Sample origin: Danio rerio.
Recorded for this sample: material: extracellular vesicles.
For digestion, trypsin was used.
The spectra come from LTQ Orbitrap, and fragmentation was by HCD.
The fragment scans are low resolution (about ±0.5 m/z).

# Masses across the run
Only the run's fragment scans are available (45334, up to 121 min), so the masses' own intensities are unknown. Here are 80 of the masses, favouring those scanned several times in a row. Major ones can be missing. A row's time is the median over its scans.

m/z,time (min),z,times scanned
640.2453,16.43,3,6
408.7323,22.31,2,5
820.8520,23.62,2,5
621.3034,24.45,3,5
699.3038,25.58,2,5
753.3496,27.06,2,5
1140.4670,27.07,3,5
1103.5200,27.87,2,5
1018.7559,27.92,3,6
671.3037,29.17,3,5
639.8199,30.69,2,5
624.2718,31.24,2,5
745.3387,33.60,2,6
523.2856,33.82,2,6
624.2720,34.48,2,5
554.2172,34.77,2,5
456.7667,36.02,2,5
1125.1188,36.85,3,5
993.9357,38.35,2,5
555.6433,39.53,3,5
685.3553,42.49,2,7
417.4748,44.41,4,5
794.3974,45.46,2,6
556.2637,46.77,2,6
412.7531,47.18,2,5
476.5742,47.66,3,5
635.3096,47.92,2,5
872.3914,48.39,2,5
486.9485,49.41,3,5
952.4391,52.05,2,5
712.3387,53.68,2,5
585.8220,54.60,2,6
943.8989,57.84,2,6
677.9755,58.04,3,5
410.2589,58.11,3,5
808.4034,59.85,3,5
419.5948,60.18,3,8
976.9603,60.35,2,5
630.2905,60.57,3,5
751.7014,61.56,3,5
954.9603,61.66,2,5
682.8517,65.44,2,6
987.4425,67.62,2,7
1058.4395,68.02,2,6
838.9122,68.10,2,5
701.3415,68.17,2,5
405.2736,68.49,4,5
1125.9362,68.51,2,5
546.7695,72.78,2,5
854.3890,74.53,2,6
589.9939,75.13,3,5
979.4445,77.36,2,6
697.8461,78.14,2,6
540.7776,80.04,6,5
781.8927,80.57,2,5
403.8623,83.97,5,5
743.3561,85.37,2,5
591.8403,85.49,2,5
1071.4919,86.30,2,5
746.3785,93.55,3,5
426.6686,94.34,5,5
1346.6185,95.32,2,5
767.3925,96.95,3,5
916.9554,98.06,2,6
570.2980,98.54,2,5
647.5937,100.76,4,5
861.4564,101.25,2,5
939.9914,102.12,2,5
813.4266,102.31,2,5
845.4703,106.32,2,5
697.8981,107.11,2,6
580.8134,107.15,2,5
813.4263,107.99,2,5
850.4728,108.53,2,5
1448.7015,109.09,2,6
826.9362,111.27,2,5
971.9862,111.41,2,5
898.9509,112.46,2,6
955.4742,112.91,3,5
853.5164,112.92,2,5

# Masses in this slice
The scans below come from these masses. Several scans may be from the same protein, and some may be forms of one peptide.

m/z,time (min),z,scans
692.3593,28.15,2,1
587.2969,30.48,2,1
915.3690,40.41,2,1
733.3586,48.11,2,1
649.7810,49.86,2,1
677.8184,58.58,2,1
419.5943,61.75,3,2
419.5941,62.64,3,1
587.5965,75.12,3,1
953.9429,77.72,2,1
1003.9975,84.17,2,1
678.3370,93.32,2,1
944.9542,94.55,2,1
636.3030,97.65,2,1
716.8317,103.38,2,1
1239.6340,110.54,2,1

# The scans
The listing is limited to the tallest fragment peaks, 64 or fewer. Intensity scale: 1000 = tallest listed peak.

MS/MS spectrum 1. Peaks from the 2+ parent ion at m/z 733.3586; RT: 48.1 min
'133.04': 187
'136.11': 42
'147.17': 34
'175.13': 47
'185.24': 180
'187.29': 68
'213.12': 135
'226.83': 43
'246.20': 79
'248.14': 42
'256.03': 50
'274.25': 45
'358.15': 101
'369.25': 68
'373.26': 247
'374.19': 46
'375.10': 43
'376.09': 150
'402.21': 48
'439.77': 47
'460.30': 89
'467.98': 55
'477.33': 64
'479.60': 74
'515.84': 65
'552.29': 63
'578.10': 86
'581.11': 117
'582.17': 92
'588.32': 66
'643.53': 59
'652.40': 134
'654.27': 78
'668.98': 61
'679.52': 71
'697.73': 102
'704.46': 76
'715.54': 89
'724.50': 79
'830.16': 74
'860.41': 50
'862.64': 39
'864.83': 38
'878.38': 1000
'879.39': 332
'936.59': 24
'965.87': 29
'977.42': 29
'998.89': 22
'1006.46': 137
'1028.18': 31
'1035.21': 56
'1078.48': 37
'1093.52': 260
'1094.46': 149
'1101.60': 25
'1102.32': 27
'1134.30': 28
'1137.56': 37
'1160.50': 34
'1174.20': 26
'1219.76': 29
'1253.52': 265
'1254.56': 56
Matched peaks:
y1 175.13
y3 402.21
y5 652.40
y7 878.38
y7 2+ 439.77
y8 1006.46
y9 1093.52
y10 1253.52
b2 213.12
b3 373.26
b4 460.30
b5 588.32
y7-H2O 860.41
b10-H2O 1160.50
a2 185.24
parent-H2O 2+ 724.50
Imm-Y 136.11
b3 13C 374.19
y7 13C 879.39
y9 13C 1094.46
y10 13C 1254.56
Likeliest peptide: VIC(cam)SQPESYNLR (prob. 99%)
From: Tyrosinase (tyr, A0A8M1PAD4)

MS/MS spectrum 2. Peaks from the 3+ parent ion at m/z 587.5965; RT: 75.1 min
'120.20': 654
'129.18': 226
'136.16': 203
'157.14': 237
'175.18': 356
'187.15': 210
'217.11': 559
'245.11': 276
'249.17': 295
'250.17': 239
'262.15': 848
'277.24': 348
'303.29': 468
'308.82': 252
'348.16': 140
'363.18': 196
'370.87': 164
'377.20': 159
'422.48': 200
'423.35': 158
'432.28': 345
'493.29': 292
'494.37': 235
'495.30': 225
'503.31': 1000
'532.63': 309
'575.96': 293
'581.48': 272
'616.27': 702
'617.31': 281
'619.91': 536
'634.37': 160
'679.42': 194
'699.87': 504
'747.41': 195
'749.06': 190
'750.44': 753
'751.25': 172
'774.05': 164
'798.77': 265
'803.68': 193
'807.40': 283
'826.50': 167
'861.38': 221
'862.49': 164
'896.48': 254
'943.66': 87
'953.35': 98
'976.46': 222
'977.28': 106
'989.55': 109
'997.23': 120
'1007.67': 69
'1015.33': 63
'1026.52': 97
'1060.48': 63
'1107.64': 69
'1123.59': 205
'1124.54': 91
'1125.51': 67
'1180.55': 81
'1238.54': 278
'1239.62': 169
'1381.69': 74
Matched peaks:
y1 175.18
y2 303.29
y3 432.28
y3 2+ 217.11
y4 503.31
y5 616.27
y5 2+ 308.82
y6 747.41
y7 861.38
y8 976.46
y9 1123.59
y10 1238.54
y10 2+ 619.91
y11 2+ 699.87
y12 2+ 750.44
y13 2+ 807.40
b2 262.15
b3 363.18
y1-H2O 157.14
y7-H2O 2+ 422.48
y11-NH3 1381.69
b2-NH3 245.11
Imm-F 120.20
y5 13C 617.31
y8 13C 977.28
y9 13C 1124.54
y10 13C 1239.62
Likeliest peptide: FNTC(cam)DFDNMLAEKR (prob. 99%)
From: Large ribosomal subunit protein uL16 (rpl10, Q7ZV96)

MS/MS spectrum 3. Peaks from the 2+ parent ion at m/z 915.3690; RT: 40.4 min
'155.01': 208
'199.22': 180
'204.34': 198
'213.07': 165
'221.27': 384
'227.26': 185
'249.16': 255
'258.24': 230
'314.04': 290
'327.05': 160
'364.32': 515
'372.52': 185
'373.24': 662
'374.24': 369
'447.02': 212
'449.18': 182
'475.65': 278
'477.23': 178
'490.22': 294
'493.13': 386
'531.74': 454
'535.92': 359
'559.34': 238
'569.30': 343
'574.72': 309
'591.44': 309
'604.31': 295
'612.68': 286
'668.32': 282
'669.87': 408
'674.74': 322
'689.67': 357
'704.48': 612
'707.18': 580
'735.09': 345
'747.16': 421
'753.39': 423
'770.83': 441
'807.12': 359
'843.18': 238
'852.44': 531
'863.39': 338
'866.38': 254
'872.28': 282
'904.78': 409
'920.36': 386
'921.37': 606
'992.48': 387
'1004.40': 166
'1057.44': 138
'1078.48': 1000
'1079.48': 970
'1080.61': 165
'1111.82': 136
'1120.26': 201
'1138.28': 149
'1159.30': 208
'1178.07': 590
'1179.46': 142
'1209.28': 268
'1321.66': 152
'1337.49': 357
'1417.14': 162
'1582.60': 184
Matched peaks:
y3 373.24
y5 604.31
y8 863.39
y9 920.36
y11 1078.48
y13 1337.49
b2 249.16
b3 364.32
b4 493.13
y2-H2O 258.24
a2 221.27
Likeliest peptide: TFDEC(cam)VSAGGSDC(cam)APEK (prob. 99%)
From: Heparan sulfate 2-O-sulfotransferase 1 (hs2st1a, A1L1P8)

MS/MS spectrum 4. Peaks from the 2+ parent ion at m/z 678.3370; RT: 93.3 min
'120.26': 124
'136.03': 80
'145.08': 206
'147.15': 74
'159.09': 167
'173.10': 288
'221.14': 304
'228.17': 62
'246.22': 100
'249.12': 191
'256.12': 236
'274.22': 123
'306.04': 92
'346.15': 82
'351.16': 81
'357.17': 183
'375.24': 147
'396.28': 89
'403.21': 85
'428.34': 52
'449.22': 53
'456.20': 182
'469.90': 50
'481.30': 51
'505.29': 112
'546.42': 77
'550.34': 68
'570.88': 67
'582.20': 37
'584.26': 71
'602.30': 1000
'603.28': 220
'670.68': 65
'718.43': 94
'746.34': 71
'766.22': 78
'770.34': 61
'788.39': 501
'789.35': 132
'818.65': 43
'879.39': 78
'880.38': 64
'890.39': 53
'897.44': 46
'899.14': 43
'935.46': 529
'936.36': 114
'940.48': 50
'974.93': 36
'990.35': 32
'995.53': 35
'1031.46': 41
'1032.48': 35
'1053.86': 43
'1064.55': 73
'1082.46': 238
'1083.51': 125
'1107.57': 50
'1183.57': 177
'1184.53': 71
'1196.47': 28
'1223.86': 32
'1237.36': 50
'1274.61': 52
Matched peaks:
y1 147.15
y2 246.22
y5 505.29
y6 602.30
y7 788.39
y8 935.46
y9 1082.46
y10 1183.57
b2 173.10
b3 274.22
b9 995.53
y2-H2O 228.17
y6-H2O 584.26
y7-H2O 770.34
y9-H2O 1064.55
b3-H2O 256.12
b4-H2O 403.21
b5-H2O 550.34
b8-H2O 890.39
a2 145.08
Imm-F 120.26
Imm-W 159.09
y6 13C 603.28
y7 13C 789.35
y8 13C 936.36
y9 13C 1083.51
y10 13C 1184.53
Likeliest peptide: TATFFWPGSDVK (prob. 99%)
From: Ectonucleotide pyrophosphatase/phosphodiesterase 1 (enpp1, B0JZL7)

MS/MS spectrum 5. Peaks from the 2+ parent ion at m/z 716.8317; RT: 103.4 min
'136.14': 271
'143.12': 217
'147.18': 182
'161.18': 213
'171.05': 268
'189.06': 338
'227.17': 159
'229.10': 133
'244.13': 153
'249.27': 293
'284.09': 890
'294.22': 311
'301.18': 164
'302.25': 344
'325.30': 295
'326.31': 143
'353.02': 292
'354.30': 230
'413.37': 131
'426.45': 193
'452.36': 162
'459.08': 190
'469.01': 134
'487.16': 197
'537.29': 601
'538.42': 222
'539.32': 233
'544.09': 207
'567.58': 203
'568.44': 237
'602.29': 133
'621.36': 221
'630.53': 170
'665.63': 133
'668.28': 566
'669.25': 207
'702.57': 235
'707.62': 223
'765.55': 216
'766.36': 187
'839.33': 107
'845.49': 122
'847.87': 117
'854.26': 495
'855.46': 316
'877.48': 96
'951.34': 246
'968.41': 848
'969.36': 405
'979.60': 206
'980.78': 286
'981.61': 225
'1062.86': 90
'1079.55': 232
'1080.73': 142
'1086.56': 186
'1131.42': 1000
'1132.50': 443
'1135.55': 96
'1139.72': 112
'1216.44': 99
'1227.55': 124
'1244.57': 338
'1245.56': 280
Matched peaks:
y1 147.18
y2 294.22
y4 537.29
y5 668.28
y6 854.26
y7 968.41
y8 1131.42
y9 1244.57
b2 189.06
b3 302.25
y7-NH3 951.34
y9-NH3 1227.55
b2-H2O 171.05
b3-H2O 284.09
a2 161.18
Imm-Y 136.14
y4 13C 538.42
y5 13C 669.25
y6 13C 855.46
y7 13C 969.36
y8 13C 1132.50
y9 13C 1245.56
Likeliest peptide: STLYNWMNEFK (prob. 99%)
From: SWI/SNF-related matrix-associated actin-dependent regulator of chromatin subfamily A member 5 (smarca5, B8A552)

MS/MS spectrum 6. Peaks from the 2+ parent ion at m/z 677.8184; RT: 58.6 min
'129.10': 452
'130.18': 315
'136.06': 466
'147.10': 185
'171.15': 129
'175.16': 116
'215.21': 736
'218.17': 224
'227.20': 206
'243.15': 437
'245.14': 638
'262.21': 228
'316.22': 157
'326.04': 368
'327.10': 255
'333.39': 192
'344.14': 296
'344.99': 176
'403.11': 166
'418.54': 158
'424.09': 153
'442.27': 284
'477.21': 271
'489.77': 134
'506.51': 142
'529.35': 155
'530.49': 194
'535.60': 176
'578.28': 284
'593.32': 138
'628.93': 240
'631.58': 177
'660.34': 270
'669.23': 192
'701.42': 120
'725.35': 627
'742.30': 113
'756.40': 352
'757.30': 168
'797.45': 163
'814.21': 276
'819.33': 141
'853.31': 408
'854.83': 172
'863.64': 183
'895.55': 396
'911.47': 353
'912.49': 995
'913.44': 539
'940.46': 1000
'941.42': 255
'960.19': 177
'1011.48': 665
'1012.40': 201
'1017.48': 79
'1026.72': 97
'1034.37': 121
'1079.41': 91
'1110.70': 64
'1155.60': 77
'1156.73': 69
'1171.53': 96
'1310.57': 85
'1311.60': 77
Matched peaks:
y1 147.10
y2 218.17
y4 477.21
y5 578.28
y6 725.35
y7 853.31
y8 940.46
y9 1011.48
y9 2+ 506.51
y10 1110.70
b2 245.14
b3 344.14
y1-H2O 129.10
b2-H2O 227.20
b3-H2O 326.04
a3 316.22
y8 13C 941.42
y9 13C 1012.40
Likeliest peptide: EDVASQFTC(cam)VAK (prob. 99%)
From: CD166 antigen homolog A (alcama, Q90460)

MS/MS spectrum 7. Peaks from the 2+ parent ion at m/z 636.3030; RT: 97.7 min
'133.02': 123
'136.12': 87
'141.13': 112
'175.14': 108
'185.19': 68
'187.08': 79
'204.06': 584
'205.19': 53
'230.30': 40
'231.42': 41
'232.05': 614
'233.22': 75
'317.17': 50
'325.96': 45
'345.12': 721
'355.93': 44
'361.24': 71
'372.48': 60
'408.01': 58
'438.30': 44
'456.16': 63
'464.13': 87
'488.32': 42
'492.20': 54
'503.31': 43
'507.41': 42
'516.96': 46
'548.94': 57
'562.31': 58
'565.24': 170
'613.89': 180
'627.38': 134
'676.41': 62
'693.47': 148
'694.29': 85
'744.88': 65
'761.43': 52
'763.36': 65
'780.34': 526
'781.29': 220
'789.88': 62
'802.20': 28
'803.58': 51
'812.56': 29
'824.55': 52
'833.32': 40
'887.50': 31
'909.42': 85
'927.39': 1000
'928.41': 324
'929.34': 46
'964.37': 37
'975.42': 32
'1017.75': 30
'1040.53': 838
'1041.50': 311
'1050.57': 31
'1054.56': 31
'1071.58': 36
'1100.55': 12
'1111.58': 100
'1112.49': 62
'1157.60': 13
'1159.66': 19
Matched peaks:
y1 175.14
y2 361.24
y4 565.24
y5 693.47
y6 780.34
y7 927.39
y8 1040.53
y9 1111.58
b2 232.05
b3 345.12
b4 492.20
y5-NH3 676.41
y6-NH3 763.36
y7-H2O 909.42
a1 133.02
a2 204.06
a3 317.17
a4 or y7 2+ 464.13
parent-H2O 2+ 627.38
y5 13C 694.29
y6 13C 781.29
y7 13C 928.41
y8 13C 1041.50
y9 13C 1112.49
Likeliest peptide: C(cam)ALFSQGFWR (prob. 99%)
From: Transmembrane protein 179-like (wu:fk60d11, Q08CJ8)

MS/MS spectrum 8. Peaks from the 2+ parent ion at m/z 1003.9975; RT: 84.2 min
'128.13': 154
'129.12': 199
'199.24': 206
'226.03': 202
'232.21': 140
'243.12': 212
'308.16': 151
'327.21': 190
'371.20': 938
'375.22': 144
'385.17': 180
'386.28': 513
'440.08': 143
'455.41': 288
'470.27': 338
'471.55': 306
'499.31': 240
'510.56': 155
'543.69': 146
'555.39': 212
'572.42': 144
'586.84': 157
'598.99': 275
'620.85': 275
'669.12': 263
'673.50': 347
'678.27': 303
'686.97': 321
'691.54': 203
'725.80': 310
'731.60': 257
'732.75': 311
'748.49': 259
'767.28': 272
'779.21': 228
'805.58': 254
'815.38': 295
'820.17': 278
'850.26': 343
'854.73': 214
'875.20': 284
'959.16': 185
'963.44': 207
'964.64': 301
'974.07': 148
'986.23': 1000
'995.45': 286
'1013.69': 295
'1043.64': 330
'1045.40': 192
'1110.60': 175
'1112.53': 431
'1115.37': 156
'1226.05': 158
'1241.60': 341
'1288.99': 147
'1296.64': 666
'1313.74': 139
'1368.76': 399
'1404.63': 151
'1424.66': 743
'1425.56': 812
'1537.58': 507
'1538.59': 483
Matched peaks:
y6 678.27
y9 963.44
y10 1110.60
y12 1296.64
y14 1424.66
y15 1537.58
b2 243.12
b3 371.20
b4 470.27
y1-H2O 129.12
a5 555.39
y14 13C 1425.56
y15 13C 1538.59
Likeliest peptide: IEQVIGAGEFGEVC(cam)SGNLK (prob. 90%)
From: a variant or close relative of Ephrin type-B receptor 4b (ephb4b, O73878)

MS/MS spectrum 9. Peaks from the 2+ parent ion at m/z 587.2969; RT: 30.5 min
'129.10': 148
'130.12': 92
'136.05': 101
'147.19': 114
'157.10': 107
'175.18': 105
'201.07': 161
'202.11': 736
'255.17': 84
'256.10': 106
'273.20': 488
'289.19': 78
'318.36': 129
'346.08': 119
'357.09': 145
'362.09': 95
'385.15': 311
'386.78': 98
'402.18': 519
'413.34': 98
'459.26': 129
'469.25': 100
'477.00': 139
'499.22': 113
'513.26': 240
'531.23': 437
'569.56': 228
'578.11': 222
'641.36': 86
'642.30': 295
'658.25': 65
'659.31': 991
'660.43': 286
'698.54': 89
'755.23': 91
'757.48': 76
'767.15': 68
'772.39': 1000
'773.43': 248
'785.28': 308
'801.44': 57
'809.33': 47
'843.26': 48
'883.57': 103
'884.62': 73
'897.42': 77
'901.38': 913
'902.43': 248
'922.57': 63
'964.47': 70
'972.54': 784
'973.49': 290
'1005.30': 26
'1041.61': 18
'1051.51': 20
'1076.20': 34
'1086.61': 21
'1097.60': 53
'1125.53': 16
Matched peaks:
y1 175.18
y2 289.19
y4 531.23
y5 659.31
y6 772.39
y6 2+ 386.78
y7 901.38
y8 972.54
y9 1086.61
b2 202.11
b3 273.20
y1-H2O 157.10
y4-H2O 513.26
y5-H2O 641.36
y5-NH3 642.30
b3-H2O 255.17
b3-NH3 256.10
b4-NH3 385.15
b7-NH3 755.23
b4 or y3 402.18
parent-H2O 2+ 578.11
y5 13C 660.43
y6 13C 773.43
y7 13C 902.43
y8 13C 973.49
Likeliest peptide: SNAEIQEINR (prob. 99%)
From: Annexin (anxa11b, A0A8M1PC84)

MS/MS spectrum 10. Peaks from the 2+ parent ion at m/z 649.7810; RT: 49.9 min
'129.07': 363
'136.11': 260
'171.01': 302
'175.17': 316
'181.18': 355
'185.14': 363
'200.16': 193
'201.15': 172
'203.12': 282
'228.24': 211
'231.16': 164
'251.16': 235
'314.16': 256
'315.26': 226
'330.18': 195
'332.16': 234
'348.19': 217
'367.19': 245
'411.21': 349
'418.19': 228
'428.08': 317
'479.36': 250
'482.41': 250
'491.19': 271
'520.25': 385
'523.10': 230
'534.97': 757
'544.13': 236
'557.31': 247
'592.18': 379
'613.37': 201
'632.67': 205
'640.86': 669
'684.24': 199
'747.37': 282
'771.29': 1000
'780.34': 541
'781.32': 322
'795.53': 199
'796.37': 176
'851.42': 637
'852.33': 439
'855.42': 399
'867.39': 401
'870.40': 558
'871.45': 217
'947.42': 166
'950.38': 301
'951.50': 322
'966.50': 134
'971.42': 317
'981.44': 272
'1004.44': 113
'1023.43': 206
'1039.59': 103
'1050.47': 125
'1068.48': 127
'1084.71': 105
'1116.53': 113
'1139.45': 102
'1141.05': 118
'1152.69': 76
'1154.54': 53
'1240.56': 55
Matched peaks:
y3 367.19
y4 482.41
y5 613.37
y6 684.24
y7 771.29
y8 870.40
y9 971.42
y10 1068.48
y10 2+ 534.97
y11 2+ 592.18
b2 231.16
b11 1152.69
y1-H2O 129.07
y10-H2O 1050.47
b4-H2O 411.21
a2 203.12
parent-H2O 2+ 640.86
Imm-Y 136.11
y8 13C 871.45
Likeliest peptide: DDPTVSAMDGYK (prob. 99%)
From: CD166 antigen homolog A (alcama, Q90460)

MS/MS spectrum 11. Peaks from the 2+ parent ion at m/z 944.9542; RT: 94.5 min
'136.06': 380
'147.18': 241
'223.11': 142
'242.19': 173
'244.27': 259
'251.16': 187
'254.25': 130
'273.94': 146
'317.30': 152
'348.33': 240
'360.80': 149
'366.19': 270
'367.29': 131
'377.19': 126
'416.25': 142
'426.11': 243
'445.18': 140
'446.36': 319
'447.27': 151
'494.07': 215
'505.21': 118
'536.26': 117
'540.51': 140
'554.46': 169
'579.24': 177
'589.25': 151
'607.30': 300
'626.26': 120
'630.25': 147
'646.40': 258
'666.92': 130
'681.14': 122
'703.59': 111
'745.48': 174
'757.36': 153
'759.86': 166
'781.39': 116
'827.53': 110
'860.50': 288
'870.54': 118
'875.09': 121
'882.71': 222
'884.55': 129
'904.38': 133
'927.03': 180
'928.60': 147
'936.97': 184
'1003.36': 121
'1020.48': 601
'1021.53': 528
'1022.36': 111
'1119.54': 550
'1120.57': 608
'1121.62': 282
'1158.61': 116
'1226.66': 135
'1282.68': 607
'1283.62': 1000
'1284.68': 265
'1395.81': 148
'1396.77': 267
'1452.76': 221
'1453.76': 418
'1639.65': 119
Matched peaks:
y1 147.18
y3 317.30
y4 446.36
y6 646.40
y7 745.48
y8 860.50
y9 1020.48
y10 1119.54
y11 1282.68
y12 1395.81
y13 1452.76
b2 251.16
b3 366.19
b5 494.07
b6 607.30
y2-H2O 242.19
b6-H2O 589.25
a2 223.11
a6 579.24
Likeliest peptide: YSDAGLYVC(cam)DVSIEGIK (prob. 99%)
From: CD166 antigen homolog A (alcama, Q90460)

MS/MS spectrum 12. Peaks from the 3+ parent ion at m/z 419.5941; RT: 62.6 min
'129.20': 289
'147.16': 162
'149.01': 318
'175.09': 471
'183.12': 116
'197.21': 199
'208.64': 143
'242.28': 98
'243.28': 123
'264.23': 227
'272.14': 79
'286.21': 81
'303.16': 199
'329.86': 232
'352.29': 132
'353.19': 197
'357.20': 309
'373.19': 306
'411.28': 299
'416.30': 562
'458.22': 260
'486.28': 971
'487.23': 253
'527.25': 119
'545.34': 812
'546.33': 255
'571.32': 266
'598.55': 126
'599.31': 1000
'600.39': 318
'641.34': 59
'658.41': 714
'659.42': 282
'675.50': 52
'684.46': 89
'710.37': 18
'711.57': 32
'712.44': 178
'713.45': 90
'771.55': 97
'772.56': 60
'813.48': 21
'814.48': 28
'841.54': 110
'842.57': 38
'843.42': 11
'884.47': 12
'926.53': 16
Matched peaks:
y1 147.16
y4 416.30
y4 2+ 208.64
y5 545.34
b2 242.28
b4 2+ 243.28
b5 598.55
b6 712.44
b6 2+ 357.20
b7 841.54
y1-H2O 129.20
y5-H2O 2+ 264.23
y6-H2O 641.34
a7 813.48
y5 13C 546.33
b6 13C 713.45
b7 13C 842.57
Likeliest peptide: KLRSLNEVLGK (prob. 98%)
From: ATPase family AAA domain-containing 5a (atad5a, E7FE92)

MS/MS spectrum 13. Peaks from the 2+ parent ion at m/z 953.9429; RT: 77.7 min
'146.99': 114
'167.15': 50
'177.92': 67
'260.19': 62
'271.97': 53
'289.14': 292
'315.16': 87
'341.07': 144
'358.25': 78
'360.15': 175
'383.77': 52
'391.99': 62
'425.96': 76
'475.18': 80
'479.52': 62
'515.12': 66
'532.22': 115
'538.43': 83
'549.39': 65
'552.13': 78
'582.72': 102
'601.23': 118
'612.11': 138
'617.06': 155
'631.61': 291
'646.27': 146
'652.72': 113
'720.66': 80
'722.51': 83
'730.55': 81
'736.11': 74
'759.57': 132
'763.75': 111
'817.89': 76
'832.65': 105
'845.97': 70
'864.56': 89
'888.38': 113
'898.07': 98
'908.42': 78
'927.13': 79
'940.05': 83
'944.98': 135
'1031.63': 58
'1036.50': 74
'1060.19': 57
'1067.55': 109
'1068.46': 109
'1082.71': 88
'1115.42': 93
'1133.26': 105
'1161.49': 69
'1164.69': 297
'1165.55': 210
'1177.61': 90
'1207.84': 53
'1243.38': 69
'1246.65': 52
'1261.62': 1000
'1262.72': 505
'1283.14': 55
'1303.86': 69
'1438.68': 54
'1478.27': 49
Matched peaks:
y1 146.99
y2 260.19
y9 1067.55
y10 1164.69
y10 2+ 582.72
y11 1261.62
y11 2+ 631.61
b2 289.14
b3 360.15
b4 475.18
b5 532.22
b6 646.27
b2-NH3 271.97
b5-NH3 515.12
parent-H2O 2+ 944.98
y10 13C 1165.55
y11 13C 1262.72
Likeliest peptide: C(cam)QADGNPPPTSFNFNIK (prob. 99%)
From: CD166 antigen homolog A (alcama, Q90460)

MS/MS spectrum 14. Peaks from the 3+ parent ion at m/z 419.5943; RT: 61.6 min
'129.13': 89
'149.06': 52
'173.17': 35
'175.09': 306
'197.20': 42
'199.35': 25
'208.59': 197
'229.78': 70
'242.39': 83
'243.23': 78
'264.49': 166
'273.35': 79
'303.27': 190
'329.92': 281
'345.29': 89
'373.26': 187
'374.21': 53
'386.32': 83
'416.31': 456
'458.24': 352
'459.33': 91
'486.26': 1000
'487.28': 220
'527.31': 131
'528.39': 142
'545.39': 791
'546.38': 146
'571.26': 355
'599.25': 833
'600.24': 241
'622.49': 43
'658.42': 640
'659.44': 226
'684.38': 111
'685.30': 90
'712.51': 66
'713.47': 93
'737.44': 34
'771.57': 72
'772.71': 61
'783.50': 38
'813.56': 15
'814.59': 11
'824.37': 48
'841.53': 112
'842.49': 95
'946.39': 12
The same precursor as scan 12. Recurring here: scan 12's b2, b6, b7, y4 and y5.
Matched peaks:
y4 416.31
y5 545.39
y5 2+ 273.35
b2 242.39
b6 712.51
b7 841.53
y1-H2O 129.13
y5-NH3 528.39
b9 2+ or y5-H2O 527.31
y5 13C 546.38
Likeliest peptide: KLRSLNEVLGK (prob. 99%)
From: ATPase family AAA domain-containing 5a (atad5a, E7FE92)

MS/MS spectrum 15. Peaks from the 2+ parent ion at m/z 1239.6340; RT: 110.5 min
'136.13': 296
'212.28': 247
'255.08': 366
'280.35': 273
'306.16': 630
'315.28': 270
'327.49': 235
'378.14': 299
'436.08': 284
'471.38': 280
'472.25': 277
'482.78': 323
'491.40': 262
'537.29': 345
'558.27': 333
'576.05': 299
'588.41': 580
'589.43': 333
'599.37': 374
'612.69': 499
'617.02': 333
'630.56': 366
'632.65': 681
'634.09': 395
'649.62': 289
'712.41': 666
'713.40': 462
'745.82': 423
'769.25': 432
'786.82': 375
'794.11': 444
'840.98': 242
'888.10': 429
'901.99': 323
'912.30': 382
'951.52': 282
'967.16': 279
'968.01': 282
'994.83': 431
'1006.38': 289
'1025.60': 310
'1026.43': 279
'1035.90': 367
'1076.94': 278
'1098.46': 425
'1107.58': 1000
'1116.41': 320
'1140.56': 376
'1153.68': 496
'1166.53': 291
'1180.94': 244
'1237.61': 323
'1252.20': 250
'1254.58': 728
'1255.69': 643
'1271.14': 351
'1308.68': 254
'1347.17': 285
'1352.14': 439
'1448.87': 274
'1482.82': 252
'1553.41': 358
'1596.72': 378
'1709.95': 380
Matched peaks:
y5 471.38
y6 599.37
y7 712.41
y9 912.30
y10 1025.60
y11 1140.56
y12 1254.58
y15 1596.72
y16 1709.95
b3 306.16
b7 769.25
Imm-Y 136.13
y12 13C 1255.69
Likeliest peptide: AAYVSNYLDNINDITVIQGPAAR (prob. 90%)
From: Ectonucleotide pyrophosphatase/phosphodiesterase 1 (enpp1, B0JZL7)

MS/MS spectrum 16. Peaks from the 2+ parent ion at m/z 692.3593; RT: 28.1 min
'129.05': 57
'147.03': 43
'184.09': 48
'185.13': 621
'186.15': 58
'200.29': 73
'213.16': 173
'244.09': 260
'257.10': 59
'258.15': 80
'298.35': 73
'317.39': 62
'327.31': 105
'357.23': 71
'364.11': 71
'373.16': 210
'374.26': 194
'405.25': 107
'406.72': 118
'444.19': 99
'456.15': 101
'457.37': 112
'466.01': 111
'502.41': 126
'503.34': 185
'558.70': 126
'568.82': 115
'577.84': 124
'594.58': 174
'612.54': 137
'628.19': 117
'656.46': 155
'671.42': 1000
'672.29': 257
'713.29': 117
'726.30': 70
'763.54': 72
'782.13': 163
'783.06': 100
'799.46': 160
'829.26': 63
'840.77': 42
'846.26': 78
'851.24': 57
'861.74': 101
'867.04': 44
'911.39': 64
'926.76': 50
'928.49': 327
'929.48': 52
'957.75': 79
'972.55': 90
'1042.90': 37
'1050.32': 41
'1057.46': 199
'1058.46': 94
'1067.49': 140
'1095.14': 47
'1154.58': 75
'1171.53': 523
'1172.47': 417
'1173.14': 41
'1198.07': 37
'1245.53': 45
Matched peaks:
y1 147.03
y3 374.26
y4 503.34
y6 671.42
y7 799.46
y8 928.49
y9 1057.46
y10 1171.53
b2 213.16
b4 456.15
b6 713.29
y1-H2O 129.05
y2-H2O 257.10
y2-NH3 258.15
y3-NH3 357.23
y8-NH3 911.39
y10-NH3 1154.58
a2 185.13
b3 or y6-H2O 2+ 327.31
y6 13C 672.29
y8 13C 929.48
y9 13C 1058.46
y10 13C 1172.47
Likeliest peptide: VINEEQPAEVQK (prob. 99%)
From: GDT1 family protein (tmem165, Q8JJ62)

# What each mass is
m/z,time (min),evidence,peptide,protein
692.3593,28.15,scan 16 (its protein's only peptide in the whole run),VINEEQPAEVQK,tmem165 (rests on one peptide)
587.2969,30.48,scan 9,SNAEIQEINR,anxa11b
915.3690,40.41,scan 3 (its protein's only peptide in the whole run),TFDEC(cam)VSAGGSDC(cam)APEK,hs2st1a (rests on one peptide)
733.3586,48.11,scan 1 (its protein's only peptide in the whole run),VIC(cam)SQPESYNLR,tyr (rests on one peptide)
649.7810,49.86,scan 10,DDPTVSAMDGYK,alcama
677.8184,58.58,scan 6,EDVASQFTC(cam)VAK,alcama
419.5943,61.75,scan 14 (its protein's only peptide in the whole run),KLRSLNEVLGK,atad5a (rests on one peptide)
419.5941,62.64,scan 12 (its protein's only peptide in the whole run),KLRSLNEVLGK,atad5a (rests on one peptide)
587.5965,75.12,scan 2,FNTC(cam)DFDNMLAEKR,rpl10
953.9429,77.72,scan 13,C(cam)QADGNPPPTSFNFNIK,alcama
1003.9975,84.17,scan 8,IEQVIGAGEFGEVC(cam)SGNLK,a variant or close relative of ephb4b
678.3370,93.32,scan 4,TATFFWPGSDVK,enpp1
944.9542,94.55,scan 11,YSDAGLYVC(cam)DVSIEGIK,alcama
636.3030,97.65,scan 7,C(cam)ALFSQGFWR,wu:fk60d11
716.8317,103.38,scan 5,STLYNWMNEFK,smarca5
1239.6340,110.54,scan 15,AAYVSNYLDNINDITVIQGPAAR,enpp1

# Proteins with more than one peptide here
- Scans 4 and 15: 2 peptides of Ectonucleotide pyrophosphatase/phosphodiesterase 1 (enpp1, B0JZL7). These scans cover residues 284-295 and 401-423 of its 878 residues.
- Scans 6, 10, 11 and 13: 4 peptides of CD166 antigen homolog A (alcama, Q90460). These scans cover residues 73-84, 209-220, 263-279 and 377-393 of its 564 residues.